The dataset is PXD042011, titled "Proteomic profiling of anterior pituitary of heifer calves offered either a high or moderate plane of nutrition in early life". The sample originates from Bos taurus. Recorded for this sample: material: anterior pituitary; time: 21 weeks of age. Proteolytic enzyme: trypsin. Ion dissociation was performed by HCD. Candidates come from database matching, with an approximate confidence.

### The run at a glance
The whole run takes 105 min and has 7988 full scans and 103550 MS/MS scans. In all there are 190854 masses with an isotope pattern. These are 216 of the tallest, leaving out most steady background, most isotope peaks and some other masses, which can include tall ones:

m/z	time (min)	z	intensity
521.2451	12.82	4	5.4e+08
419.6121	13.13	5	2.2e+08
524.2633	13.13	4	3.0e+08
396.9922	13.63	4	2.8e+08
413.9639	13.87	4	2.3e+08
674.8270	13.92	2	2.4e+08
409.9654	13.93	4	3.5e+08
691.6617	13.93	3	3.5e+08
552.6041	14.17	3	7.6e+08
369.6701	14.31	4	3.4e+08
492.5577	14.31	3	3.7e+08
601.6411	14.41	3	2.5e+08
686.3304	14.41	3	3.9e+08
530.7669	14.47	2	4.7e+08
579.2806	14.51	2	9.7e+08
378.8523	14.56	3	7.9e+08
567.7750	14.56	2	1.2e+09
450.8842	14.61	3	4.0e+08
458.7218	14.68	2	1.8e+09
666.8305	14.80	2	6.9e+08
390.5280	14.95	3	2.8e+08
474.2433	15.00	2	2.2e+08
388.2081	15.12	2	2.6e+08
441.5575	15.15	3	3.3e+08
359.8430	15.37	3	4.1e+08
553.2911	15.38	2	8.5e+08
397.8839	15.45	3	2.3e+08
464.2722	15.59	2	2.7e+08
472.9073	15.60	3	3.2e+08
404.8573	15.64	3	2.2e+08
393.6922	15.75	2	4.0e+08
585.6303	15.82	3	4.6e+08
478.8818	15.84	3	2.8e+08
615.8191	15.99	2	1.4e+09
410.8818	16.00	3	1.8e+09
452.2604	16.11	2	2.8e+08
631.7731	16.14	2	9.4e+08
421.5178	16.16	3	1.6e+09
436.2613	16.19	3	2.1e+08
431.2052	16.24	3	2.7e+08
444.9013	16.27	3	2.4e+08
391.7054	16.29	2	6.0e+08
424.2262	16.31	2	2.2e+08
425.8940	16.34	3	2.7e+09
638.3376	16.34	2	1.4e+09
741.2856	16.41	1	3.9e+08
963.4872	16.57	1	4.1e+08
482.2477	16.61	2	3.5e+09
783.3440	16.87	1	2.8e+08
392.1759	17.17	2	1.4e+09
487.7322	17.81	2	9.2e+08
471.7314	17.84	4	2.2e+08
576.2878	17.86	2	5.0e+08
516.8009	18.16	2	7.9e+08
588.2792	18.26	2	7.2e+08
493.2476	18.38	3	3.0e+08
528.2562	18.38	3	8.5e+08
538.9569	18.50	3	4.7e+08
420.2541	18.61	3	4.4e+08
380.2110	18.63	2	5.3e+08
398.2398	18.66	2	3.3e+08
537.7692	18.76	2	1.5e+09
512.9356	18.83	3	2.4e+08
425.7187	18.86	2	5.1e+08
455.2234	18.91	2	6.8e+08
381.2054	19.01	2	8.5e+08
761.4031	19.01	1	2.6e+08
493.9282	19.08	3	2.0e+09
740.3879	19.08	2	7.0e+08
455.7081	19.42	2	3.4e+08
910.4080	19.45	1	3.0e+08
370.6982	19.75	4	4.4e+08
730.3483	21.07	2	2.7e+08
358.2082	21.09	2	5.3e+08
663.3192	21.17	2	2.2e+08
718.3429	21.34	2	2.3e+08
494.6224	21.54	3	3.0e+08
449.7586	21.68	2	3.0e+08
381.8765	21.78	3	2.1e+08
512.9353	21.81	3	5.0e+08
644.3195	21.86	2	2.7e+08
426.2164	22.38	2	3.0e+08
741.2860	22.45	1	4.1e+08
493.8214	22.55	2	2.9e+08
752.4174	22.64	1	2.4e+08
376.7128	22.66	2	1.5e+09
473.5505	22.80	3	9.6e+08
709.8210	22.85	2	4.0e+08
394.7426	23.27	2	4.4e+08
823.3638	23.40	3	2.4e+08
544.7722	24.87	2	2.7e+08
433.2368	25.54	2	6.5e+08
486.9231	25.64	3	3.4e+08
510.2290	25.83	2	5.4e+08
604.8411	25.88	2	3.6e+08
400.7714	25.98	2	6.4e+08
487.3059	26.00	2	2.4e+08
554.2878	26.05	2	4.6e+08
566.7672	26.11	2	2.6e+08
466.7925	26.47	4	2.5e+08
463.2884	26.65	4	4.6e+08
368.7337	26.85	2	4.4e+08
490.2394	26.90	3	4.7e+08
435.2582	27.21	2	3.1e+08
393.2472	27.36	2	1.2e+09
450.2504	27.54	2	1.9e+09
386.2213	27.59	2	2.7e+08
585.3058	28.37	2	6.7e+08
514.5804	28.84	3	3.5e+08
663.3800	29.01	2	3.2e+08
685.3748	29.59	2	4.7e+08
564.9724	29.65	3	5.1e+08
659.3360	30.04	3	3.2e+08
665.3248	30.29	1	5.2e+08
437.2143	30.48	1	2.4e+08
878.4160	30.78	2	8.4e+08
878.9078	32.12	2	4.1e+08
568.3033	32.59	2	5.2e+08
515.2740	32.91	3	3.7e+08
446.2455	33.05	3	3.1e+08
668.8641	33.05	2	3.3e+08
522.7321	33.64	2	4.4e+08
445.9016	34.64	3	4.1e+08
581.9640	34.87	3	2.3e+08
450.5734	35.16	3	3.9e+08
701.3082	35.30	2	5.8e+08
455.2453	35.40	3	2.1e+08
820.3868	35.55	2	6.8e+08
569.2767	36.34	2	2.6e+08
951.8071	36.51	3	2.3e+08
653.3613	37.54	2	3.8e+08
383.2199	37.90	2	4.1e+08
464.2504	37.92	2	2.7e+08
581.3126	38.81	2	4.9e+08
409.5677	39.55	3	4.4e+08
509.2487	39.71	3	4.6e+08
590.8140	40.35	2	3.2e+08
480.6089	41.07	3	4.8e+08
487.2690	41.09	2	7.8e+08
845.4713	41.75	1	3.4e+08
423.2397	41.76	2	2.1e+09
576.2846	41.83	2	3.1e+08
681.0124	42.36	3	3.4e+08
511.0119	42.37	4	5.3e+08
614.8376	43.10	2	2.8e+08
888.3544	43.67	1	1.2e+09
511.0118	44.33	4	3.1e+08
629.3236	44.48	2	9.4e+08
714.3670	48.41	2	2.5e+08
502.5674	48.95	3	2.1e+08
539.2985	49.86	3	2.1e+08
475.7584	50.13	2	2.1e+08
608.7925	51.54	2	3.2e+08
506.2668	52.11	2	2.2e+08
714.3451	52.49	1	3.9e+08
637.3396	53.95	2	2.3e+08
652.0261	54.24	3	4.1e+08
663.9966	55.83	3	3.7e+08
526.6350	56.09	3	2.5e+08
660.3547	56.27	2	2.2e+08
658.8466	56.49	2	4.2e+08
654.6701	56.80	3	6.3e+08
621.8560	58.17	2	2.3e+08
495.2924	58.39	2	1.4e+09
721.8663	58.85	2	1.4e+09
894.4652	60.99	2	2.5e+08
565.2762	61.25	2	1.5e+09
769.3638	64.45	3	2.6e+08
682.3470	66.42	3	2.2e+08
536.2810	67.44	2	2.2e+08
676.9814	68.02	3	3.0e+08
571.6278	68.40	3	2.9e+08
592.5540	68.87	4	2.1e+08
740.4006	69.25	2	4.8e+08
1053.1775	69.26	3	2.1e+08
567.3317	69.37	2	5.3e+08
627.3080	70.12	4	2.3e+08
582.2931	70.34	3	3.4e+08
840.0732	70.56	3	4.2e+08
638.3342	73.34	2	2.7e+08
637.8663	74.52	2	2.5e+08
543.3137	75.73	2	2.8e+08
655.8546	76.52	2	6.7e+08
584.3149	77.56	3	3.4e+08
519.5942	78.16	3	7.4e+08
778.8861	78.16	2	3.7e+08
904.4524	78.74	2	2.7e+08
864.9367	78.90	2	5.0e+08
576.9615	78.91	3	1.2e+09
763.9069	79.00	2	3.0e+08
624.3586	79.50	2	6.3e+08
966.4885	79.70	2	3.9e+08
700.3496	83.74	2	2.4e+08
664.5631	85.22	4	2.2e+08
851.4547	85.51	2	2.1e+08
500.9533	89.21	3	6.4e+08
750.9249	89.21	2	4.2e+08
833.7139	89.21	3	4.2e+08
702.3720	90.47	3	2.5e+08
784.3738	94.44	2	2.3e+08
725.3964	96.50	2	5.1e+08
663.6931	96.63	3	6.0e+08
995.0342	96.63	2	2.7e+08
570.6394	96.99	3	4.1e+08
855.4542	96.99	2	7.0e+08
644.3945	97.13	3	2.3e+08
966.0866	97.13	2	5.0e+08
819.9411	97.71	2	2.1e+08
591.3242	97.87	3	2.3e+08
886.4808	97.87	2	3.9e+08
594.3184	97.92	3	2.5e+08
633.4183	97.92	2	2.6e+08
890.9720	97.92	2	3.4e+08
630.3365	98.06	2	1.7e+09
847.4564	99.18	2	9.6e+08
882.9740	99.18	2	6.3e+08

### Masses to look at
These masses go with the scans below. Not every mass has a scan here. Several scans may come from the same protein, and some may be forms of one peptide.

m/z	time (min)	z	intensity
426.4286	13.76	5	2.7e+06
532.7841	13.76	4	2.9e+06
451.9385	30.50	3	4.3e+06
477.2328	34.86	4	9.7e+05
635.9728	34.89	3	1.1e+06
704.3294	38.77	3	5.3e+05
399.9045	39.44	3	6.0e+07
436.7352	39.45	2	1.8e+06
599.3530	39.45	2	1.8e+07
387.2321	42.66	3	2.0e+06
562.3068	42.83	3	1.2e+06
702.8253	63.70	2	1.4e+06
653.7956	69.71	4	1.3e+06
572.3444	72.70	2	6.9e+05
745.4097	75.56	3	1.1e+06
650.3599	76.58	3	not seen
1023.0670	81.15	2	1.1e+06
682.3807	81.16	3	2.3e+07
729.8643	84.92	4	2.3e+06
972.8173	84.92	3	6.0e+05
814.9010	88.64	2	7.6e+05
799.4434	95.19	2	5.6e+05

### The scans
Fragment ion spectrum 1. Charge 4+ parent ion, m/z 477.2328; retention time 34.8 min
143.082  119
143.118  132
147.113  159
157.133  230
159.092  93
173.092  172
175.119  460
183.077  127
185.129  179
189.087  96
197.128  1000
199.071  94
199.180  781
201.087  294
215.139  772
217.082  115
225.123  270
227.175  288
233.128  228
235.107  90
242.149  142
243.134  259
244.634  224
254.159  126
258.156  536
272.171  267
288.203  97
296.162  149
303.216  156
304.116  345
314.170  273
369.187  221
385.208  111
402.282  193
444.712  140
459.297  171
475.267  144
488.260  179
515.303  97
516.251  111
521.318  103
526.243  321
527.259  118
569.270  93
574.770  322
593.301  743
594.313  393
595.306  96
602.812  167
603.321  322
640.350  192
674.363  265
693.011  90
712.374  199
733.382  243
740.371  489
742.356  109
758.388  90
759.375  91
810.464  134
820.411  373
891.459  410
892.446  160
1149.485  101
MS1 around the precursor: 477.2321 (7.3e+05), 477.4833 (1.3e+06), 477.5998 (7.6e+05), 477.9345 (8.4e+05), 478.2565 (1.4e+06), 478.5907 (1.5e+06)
Peak annotations:
- y1 +R, 175.119
- y2 +P, 272.171
- y4 +SR, 515.303
- y4^2, 258.156
- y6 +ED, 759.375
- y7^2 +E, 444.712
- y8^2 +Y, 526.243
- y9^2 +P, 574.770
- b2 +EL, 243.134
- b6, 758.388
- y2-H2O, 254.159
- b2-H2O, 225.123
- b5-H2O, 593.301
- b6-H2O, 740.371
- a2, 215.139
- int PRD, 369.187
First choice: ELPRDFPYEEDSRPR
Certainty: 0.99
Protein: Splicing factor 45 (RBM17, A7MB77)
Looks chimeric with: ILEALASSEDVRK/3 at m/z 477.60, with y1 147.113, b2 227.175, y2 303.216, y3 402.282, y6 733.382, y7 820.411, y8 891.459

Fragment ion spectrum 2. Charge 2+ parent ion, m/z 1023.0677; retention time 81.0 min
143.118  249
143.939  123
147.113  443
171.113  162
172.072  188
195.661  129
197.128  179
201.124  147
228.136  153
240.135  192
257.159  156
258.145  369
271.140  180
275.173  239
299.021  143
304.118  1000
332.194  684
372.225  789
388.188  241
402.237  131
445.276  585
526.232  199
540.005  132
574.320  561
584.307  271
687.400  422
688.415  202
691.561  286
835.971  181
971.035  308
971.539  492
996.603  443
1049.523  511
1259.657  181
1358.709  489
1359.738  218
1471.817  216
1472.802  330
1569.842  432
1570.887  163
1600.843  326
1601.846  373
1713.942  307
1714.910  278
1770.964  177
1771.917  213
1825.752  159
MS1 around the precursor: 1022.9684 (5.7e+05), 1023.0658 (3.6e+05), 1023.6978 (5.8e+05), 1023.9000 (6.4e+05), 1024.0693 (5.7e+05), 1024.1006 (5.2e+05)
Peak annotations:
- y1 +K, 147.113
- y2 +Q, 275.173
- y3 +G, 332.194
- y4 +L, 445.276
- y5 +E, 574.320
- y6 +I, 687.400
- y9 +PLV, 996.603
- b9, 1049.523
- b11 +PL, 1259.657
- b12 +V, 1358.709
- b13 +I, 1471.817
- b14 +E, 1600.843
- b15 +L, 1713.942
- b16 +G, 1770.964
- y2-H2O, 257.159
- y2-NH3, 258.145
- int LG-CO, 143.118
- int LG, 171.113
- int SL, 201.124
- b14 13C, 1601.846
First choice: IFDTSLTRDPLVIELGQK
Certainty: 0.90
Protein: Peptidyl-prolyl cis-trans isomerase FKBP11 (FKBP11, Q2YDL5)

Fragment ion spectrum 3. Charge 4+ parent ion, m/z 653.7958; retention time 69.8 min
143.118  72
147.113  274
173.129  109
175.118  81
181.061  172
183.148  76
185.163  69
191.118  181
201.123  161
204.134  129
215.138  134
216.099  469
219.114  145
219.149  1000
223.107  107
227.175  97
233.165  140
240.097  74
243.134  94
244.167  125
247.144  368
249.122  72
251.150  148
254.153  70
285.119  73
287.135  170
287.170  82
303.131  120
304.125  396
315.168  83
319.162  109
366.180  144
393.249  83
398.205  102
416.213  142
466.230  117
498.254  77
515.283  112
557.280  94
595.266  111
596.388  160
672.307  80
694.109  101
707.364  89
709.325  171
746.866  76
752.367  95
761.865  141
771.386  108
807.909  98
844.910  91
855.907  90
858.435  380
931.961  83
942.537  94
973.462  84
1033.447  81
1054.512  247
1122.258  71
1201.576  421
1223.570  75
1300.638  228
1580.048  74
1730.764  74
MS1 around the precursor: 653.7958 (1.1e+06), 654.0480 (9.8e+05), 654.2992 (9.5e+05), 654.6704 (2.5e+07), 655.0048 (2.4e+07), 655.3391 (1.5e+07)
Peak annotations:
- y1 +K, 147.113
- y4 +HC[+57.0215]L, 557.280
- y5 +D, 672.307
- y6 +V, 771.386
- y8 +AM, 973.462
- y17^2, 1033.447
- b2 +SQ, 216.099
- b3 +A, 287.135
First choice: SQAFIEMETREDAMAMVDHC[+57.0215]LK
Certainty: 0.90
Protein: Matrin 3 (MATR3, A0AAA9TE63)

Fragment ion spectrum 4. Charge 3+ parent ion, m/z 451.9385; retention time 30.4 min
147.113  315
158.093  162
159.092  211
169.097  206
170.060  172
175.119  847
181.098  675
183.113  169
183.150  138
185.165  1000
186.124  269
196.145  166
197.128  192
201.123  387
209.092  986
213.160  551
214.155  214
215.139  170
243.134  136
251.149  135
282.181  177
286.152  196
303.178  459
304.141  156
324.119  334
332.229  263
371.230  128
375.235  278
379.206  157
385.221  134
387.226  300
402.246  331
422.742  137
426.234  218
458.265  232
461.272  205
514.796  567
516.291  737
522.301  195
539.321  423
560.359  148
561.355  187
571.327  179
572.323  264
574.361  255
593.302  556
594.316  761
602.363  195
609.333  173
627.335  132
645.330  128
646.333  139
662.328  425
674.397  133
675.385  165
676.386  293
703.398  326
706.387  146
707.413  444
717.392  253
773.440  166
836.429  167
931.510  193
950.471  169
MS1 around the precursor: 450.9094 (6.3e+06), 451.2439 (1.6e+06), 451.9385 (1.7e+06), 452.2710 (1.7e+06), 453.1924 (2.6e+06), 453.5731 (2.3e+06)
Peak annotations:
- y1 +R, 175.119
- y6, 707.413
- y7^2 +H, 422.742
- y8 +S, 931.510
- y10^2 +IP, 571.327
- b2 +VI, 213.160
- y1-NH3, 158.093
- a2, 185.165
First choice: VIIPSHLAYGKR
Certainty: 0.90
Protein: Peptidyl-prolyl cis-trans isomerase FKBP11 (FKBP11, Q2YDL5)

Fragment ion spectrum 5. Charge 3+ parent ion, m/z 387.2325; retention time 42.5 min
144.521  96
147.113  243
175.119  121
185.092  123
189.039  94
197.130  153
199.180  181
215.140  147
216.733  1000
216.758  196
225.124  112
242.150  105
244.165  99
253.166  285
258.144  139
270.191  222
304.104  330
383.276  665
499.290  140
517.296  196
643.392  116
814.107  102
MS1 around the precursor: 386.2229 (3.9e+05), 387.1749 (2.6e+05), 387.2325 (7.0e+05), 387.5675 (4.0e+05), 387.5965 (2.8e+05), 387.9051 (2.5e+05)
Peak annotations:
- y1 +K, 147.113
- y4 +ELQ, 517.296
- b2 +IR, 270.191
- b3 +L, 383.276
- b5 +PY, 643.392
- y2-NH3, 258.144
- y4-H2O, 499.290
- b2-NH3, 253.166
- int LQ, 242.150
First choice: IRLPYELQK
Certainty: 0.85
Protein: Heat shock 70 kDa protein 4L (HSPA4L, A0A3Q1M7L5)

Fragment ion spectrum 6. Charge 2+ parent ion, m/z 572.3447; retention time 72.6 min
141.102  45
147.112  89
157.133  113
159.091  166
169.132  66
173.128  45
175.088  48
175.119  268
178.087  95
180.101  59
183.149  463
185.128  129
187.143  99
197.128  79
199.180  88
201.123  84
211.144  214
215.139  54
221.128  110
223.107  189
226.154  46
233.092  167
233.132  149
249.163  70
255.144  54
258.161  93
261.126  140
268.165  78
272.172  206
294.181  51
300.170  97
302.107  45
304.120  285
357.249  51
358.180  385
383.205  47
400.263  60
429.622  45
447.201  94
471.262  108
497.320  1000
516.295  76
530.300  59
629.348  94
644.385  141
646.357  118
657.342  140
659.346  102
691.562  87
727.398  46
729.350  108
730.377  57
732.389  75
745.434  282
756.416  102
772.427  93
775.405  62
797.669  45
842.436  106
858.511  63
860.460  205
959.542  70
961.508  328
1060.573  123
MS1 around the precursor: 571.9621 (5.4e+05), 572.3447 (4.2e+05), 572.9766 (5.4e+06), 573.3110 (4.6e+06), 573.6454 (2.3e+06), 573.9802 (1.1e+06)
Peak annotations:
- y1 +K, 147.112
- y3 +PL, 357.249
- y6 +AMS, 646.357
- y8 +LV, 858.511
- b2 +AL, 185.128
- b3-H2O, 268.165
- a2, 157.133
First choice: ALTLVAMSPLK
Certainty: 0.90
Protein: Cullin associated and neddylation dissociated 2 (putative) (CAND2, E1BNE2)

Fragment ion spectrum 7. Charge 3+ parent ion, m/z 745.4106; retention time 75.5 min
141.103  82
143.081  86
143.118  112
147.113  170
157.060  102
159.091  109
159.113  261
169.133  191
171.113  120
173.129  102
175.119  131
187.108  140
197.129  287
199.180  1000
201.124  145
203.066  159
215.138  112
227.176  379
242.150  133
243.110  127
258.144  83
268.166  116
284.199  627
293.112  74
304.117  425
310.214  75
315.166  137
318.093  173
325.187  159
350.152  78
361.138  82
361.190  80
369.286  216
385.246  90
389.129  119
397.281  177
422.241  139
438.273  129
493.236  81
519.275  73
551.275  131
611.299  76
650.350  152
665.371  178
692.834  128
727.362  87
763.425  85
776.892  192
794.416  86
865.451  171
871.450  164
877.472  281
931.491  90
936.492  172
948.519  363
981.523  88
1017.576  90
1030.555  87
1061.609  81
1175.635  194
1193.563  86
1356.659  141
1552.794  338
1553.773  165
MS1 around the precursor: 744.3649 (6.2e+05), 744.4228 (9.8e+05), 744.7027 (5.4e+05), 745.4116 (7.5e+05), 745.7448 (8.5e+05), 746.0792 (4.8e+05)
Peak annotations:
- y1 +K, 147.113
- y7, 665.371
- y8 +E, 794.416
- y9 +A, 865.451
- y10 +A, 936.492
- y13 +YEQ, 1356.659
- y15 +PV, 1552.794
- y15^2, 776.892
- b2 +LI, 227.176
- b3 +G, 284.199
- b4 +L, 397.281
- a2, 199.180
- a4, 369.286
- int APV, 268.166
- int GPGL, 325.187
- int GLLT, 385.246
First choice: LIGLLTAPVYEQAAEGGPGLHK
Certainty: 0.90
Protein: Cullin associated and neddylation dissociated 2 (putative) (CAND2, E1BNE2)

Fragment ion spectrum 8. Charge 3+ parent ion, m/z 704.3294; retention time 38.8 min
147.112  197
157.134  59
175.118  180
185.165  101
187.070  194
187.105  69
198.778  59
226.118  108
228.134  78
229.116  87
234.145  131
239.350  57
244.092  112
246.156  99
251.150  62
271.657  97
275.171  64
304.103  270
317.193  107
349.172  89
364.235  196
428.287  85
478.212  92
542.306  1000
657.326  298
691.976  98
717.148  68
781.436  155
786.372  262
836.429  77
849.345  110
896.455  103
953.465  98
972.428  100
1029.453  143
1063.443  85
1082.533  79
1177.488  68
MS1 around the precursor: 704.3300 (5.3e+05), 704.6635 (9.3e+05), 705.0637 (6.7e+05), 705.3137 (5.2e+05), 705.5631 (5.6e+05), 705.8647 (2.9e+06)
Peak annotations:
- y1 +R, 175.118
- y2 +A, 246.156
- y3 +A, 317.193
- y5 +PQ, 542.306
- y5^2, 271.657
- y6 +D, 657.326
- y7 +E, 786.372
- y9 +GE, 972.428
- y10 +G, 1029.453
- b3 +ILH, 364.235
- b7, 781.436
- b8 +N[+0.9840], 896.455
- b9 +G, 953.465
- b10 +E, 1082.533
- y9-NH3^2, 478.212
- int GE, 187.070
- int PQ, 226.118
- int GEG, 244.092
- int LH, 251.150
First choice: ILHVNGFN[+0.9840]GEGGEEDPQAAR
Certainty: 0.90
Alternatives: ILHVN[+0.9840]GFNGEGGEEDPQAAR - 0.05
Same sequence; the site is what is uncertain.
Protein: Guanine nucleotide-binding protein G(s) subunit alpha isoforms short (GNAS, P04896)

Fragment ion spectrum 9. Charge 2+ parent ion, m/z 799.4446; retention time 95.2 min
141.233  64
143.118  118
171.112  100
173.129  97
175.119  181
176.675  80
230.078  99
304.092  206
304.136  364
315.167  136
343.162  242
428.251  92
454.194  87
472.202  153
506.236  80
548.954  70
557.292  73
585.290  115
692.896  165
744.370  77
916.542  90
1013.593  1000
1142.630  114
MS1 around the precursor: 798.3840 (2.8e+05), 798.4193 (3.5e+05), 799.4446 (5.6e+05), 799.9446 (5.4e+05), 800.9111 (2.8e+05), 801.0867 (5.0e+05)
Peak annotations:
- y1 +R, 175.119
- y8, 916.542
- y9 +P, 1013.593
- y10 +E, 1142.630
- b2 +LG, 171.112
- b4 +GD, 343.162
- b6 +LE, 585.290
- a2, 143.118
- a4, 315.167
- a6, 557.292
- int GGD, 230.078
First choice: LGGDLEPSLSLLLDR
Certainty: 0.90
Protein: Cullin associated and neddylation dissociated 2 (putative) (CAND2, E1BNE2)

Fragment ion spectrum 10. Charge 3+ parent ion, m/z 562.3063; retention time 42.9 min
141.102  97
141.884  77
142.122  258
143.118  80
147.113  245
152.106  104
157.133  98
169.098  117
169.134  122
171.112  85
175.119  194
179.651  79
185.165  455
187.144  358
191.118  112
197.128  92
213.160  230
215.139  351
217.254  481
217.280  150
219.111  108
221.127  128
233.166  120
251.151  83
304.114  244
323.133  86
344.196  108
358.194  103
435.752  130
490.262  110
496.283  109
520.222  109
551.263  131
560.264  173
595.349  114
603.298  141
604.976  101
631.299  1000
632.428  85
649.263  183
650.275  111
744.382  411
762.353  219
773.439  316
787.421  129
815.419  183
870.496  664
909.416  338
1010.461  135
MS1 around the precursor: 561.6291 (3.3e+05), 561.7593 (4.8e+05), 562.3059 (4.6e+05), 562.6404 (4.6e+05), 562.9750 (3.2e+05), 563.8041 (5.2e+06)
Peak annotations:
- y1 +K, 147.113
- y7, 773.439
- y8 +P, 870.496
- y8^2, 435.752
- b6, 560.264
- b7 +A, 631.299
- b8 +I, 744.382
- b9 +A, 815.419
- y3-NH3, 358.194
- a9, 787.421
- int PPTSLV, 595.349
First choice: RSMGGAAIAPPTSLVEK
Certainty: 0.90
Protein: Splicing factor 45 (RBM17, A7MB77)

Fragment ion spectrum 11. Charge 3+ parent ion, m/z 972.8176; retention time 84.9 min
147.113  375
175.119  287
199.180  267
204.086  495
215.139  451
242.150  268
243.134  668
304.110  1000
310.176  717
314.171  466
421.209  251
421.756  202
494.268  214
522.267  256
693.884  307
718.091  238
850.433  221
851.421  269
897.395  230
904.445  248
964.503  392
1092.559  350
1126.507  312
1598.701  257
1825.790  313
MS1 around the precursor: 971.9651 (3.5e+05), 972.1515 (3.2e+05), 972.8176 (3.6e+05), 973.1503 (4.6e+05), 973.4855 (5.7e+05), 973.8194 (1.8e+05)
Peak annotations:
- y1 +K, 147.113
- y2 +Y, 310.176
- y7, 897.395
- y13, 1598.701
- b2 +LE, 243.134
- b3 +A, 314.171
- b5 +AH, 522.267
- b8 +TDL, 851.421
- b9 +L, 964.503
- b10 +Q, 1092.559
- y3-H2O, 421.209
- a2, 215.139
- int LQ, 242.150
First choice: LEAAHTDLLQLLESEKDLEEAEEYK
Certainty: 0.90
Protein: Tubulin-specific chaperone A (TBCA, P48427)

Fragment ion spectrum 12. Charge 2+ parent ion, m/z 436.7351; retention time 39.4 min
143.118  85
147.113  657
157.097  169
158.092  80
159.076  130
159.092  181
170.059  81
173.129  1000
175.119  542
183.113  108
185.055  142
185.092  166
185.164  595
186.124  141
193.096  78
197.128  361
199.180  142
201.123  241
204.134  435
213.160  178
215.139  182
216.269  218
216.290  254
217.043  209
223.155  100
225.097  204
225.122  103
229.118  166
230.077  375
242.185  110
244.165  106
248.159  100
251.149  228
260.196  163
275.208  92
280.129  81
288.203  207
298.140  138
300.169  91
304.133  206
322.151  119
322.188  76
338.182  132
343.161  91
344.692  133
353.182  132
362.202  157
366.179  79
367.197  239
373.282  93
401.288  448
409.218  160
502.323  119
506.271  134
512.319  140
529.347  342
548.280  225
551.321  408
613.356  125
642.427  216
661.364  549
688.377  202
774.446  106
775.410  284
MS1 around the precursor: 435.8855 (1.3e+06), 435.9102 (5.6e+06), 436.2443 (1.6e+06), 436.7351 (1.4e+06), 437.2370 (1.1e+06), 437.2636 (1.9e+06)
Peak annotations:
- y1 +K, 147.113
- y2 +G, 204.134
- y3 +Y, 367.197
- y5 +LA, 551.321
- y6 +H, 688.377
- y6^2, 344.692
- y7 +S, 775.410
- b2 +PS, 185.092
- b3 +H, 322.151
- b5 +LA, 506.271
- y2-H2O, 186.124
- a2, 157.097
- int HLA, 322.188
- int SHL, 338.182
- int SHLA, 409.218
First choice: PSHLAYGK
Certainty: 0.98
Protein: Peptidyl-prolyl cis-trans isomerase FKBP11 (FKBP11, Q2YDL5)

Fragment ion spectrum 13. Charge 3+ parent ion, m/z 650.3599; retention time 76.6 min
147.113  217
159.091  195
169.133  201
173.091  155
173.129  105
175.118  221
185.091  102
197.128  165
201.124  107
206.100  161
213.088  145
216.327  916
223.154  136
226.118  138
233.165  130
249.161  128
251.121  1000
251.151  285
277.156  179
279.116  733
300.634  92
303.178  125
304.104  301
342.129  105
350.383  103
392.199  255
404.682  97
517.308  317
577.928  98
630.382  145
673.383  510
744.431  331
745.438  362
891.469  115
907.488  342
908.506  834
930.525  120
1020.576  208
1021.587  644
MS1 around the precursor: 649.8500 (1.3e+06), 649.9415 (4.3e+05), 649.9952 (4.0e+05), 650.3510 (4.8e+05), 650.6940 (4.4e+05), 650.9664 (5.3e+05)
Peak annotations: none
First choice: unassigned

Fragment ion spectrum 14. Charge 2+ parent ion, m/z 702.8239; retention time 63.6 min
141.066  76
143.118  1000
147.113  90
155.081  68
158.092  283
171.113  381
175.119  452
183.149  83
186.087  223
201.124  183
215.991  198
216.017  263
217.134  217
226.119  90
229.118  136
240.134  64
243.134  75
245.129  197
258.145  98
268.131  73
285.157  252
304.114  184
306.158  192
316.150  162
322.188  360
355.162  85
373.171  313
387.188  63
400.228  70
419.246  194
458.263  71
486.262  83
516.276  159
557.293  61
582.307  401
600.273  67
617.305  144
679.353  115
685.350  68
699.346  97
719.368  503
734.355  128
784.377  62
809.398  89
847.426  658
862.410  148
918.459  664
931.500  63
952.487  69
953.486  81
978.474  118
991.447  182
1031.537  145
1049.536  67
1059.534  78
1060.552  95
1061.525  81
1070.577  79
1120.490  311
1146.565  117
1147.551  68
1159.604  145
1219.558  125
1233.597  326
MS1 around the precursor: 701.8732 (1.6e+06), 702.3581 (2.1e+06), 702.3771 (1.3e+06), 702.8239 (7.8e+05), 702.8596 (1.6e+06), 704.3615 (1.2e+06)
Peak annotations:
- y1 +R, 175.119
- y2 +F, 322.188
- y4 +YD, 600.273
- y5 +V, 699.346
- y6 +Y, 862.410
- y7 +E, 991.447
- y8 +E, 1120.490
- y9 +V, 1219.558
- b2 +NA, 186.087
- b3 +V, 285.157
- b3-NH3, 268.131
- a2, 158.092
First choice: NAVEEYVYDFR
Certainty: 0.99
Protein: Heat shock 70 kDa protein 4L (HSPA4L, A0A3Q1M7L5)

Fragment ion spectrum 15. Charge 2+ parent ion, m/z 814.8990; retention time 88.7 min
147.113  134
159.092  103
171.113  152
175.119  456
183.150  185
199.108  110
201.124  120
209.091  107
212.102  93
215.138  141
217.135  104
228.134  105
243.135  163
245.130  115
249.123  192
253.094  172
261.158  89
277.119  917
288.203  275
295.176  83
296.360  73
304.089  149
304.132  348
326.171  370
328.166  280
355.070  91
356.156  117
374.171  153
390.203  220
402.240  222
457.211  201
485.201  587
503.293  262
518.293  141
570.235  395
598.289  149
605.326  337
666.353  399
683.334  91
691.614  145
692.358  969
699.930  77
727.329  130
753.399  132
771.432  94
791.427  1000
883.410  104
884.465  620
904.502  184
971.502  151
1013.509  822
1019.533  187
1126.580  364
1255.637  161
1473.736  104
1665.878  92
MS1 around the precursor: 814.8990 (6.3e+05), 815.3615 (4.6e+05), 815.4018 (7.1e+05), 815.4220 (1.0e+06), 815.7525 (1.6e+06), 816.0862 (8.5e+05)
Peak annotations:
- y1 +R, 175.119
- y2 +L, 288.203
- y3 +N, 402.240
- y4 +T, 503.293
- y5 +Y, 666.353
- y7 +AF, 884.465
- y8 +E, 1013.509
- y9 +L, 1126.580
- y10 +E, 1255.637
- b3 +EPF, 374.171
- b2-H2O, 209.091
- b3-H2O, 356.156
- b4-H2O, 485.201
- b5-H2O, 598.289
- b6-H2O, 727.329
- a2, 199.108
- int FEL, 390.203
First choice: EPFELEAFYTNLR
Certainty: 0.99
Protein: Heat shock 70 kDa protein 4L (HSPA4L, A0A3Q1M7L5)

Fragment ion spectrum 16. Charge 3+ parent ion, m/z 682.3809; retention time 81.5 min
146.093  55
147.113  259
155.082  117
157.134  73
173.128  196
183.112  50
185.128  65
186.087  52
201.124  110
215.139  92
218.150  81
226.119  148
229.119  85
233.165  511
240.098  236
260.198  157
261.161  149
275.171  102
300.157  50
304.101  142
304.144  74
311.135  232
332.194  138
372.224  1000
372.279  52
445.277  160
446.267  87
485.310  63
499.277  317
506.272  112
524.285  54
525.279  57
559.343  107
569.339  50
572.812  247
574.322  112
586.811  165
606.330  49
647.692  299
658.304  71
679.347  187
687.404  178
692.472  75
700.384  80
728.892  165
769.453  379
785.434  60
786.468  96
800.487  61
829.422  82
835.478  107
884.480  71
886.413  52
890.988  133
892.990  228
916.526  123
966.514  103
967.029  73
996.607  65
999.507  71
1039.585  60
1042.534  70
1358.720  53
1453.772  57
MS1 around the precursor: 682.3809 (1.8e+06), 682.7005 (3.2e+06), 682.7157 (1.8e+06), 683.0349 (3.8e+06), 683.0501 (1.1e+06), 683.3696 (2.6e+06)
Same neutral mass as scan 2, at another charge and at about the same time. Shared peaks include that scan's b12, y1, y2, y3, y4, y5, y6 and y9.
Peak annotations:
- y1 +K, 147.113
- y2 +Q, 275.171
- y3 +G, 332.194
- y4 +L, 445.277
- y5 +E, 574.322
- y6 +I, 687.404
- y7 +V, 786.468
- y9 +PL, 996.607
- y15^2, 835.478
- y16^2 +D, 892.990
- y17^2 +F, 966.514
- b2 +IF, 261.161
- b12, 1358.720
- y7-NH3, 769.453
- y16-NH3^2, 884.480
- a2, 233.165
- int ELG, 300.157
First choice: IFDTSLTRDPLVIELGQK
Certainty: 0.99
Protein: Peptidyl-prolyl cis-trans isomerase FKBP11 (FKBP11, Q2YDL5)

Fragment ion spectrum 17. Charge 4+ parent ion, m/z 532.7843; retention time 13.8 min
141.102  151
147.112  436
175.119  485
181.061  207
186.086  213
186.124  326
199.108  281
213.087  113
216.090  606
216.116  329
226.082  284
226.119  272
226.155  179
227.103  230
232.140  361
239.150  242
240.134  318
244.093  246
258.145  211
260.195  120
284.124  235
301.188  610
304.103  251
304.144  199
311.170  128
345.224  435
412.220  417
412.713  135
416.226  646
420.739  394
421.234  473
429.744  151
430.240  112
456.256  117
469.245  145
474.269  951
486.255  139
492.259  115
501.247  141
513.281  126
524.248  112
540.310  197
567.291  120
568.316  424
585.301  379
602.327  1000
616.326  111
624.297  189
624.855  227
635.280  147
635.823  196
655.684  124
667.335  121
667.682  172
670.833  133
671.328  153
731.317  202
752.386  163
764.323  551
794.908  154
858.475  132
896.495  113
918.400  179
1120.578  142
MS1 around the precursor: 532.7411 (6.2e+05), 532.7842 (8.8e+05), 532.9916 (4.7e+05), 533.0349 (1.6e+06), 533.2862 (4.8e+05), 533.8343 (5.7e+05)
Peak annotations:
- y1 +R, 175.119
- y2 +G, 232.140
- y3 +L, 345.224
- y4 +E, 474.269
- y5 +Q, 602.327
- y7 +QK, 858.475
- y7^2, 429.744
- y9 +FD, 1120.578
- y13^2, 794.908
- b2 +KP, 226.155
- b4 +EG, 412.220
- b5 +K, 540.310
- b7 +PD, 752.386
- b11^2, 635.823
- y4-H2O, 456.256
- y5-NH3, 585.301
- y7-H2O^2, 420.739
- y7-NH3^2, 421.234
- y10-NH3^2, 616.326
- int PEG, 284.124
- int PEGKPD, 624.297
First choice: KPEGKPDQKFDQKQELGR
Certainty: 0.99
Protein: Matrin 3 (MATR3, A0AAA9TE63)

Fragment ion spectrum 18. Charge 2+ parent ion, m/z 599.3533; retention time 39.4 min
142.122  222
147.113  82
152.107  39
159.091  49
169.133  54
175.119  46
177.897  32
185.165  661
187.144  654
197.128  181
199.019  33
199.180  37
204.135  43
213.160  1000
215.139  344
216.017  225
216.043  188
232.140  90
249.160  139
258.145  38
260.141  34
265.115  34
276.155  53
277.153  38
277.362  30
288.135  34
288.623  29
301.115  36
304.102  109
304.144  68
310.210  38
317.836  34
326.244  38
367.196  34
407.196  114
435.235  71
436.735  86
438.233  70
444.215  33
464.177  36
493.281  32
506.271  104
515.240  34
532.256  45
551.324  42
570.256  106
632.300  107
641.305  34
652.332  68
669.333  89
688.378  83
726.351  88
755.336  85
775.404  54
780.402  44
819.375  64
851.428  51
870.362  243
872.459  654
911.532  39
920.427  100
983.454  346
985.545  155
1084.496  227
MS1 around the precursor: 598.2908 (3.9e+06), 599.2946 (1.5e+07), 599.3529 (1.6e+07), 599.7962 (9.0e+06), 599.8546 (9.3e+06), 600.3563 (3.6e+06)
Relative to scan 4, this peptide measures about 156.10 Da lighter. Shared peaks include scan 4's b2. Moved by the same mass, divided by the ion's charge: that scan's y6 to 551.324 (y5 here), y8 to 775.404 (y7 here), y10^2 to 493.281 (y9^2 here).
Peak annotations:
- y1 +K, 147.113
- y2 +G, 204.135
- y3 +Y, 367.196
- y4 +A, 438.233
- y5 +L, 551.324
- y6 +H, 688.378
- y7 +S, 775.404
- y8 +P, 872.459
- y8^2, 436.735
- y9 +I, 985.545
- y9^2, 493.281
- b2 +VI, 213.160
- b3 +I, 326.244
- a2, 185.165
- int IPSH, 435.235
- int PSHLA, 506.271
- int PSHLAY, 669.333
First choice: VIIPSHLAYGK
Certainty: 0.99
Protein: Peptidyl-prolyl cis-trans isomerase FKBP11 (FKBP11, Q2YDL5)

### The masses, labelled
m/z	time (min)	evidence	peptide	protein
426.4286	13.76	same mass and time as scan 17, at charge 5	KPEGKPDQKFDQKQELGR	MATR3
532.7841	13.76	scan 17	KPEGKPDQKFDQKQELGR	MATR3
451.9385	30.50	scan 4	VIIPSHLAYGKR	FKBP11
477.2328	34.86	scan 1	ELPRDFPYEEDSRPR	RBM17
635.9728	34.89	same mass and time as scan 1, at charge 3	ELPRDFPYEEDSRPR	RBM17
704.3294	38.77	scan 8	ILHVNGFN[+0.9840]GEGGEEDPQAAR (site uncertain)	GNAS
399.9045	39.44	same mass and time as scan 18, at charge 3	VIIPSHLAYGK	FKBP11
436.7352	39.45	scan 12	PSHLAYGK	FKBP11
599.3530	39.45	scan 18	VIIPSHLAYGK	FKBP11
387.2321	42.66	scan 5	IRLPYELQK	HSPA4L
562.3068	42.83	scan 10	RSMGGAAIAPPTSLVEK	RBM17
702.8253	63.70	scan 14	NAVEEYVYDFR	HSPA4L
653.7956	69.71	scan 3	SQAFIEMETREDAMAMVDHC[+57.0215]LK	MATR3
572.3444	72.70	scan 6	ALTLVAMSPLK	CAND2
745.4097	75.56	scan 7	LIGLLTAPVYEQAAEGGPGLHK	CAND2
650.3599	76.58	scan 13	unknown	-
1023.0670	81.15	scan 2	IFDTSLTRDPLVIELGQK	FKBP11
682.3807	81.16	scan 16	IFDTSLTRDPLVIELGQK	FKBP11
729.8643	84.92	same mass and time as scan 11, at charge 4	LEAAHTDLLQLLESEKDLEEAEEYK	TBCA
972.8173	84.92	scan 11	LEAAHTDLLQLLESEKDLEEAEEYK	TBCA
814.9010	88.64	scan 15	EPFELEAFYTNLR	HSPA4L
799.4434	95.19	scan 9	LGGDLEPSLSLLLDR	CAND2

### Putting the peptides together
- Scans 1 and 10: 2 peptides of Splicing factor 45 (RBM17, A7MB77). These scans cover residues 168-184 and 187-201 of its 401 residues.
- Scans 2, 4, 12, 16 and 18: 4 peptides of Peptidyl-prolyl cis-trans isomerase FKBP11 (FKBP11, Q2YDL5). These scans cover residues 75-92 and 113-124 of its 203 residues.
- Scans 3 and 17: 2 peptides of Matrin 3 (MATR3, A0AAA9TE63). These scans cover residues 479-496 and 533-554 of its 849 residues.
- Scans 5, 14 and 15: 3 peptides of Heat shock 70 kDa protein 4L (HSPA4L, A0A3Q1M7L5). These scans cover residues 268-276, 621-633 and 806-816 of its 1023 residues.
- Scans 6, 7 and 9: 3 peptides of Cullin associated and neddylation dissociated 2 (putative) (CAND2, E1BNE2). These scans cover residues 606-620, 633-643 and 777-798 of its 1236 residues.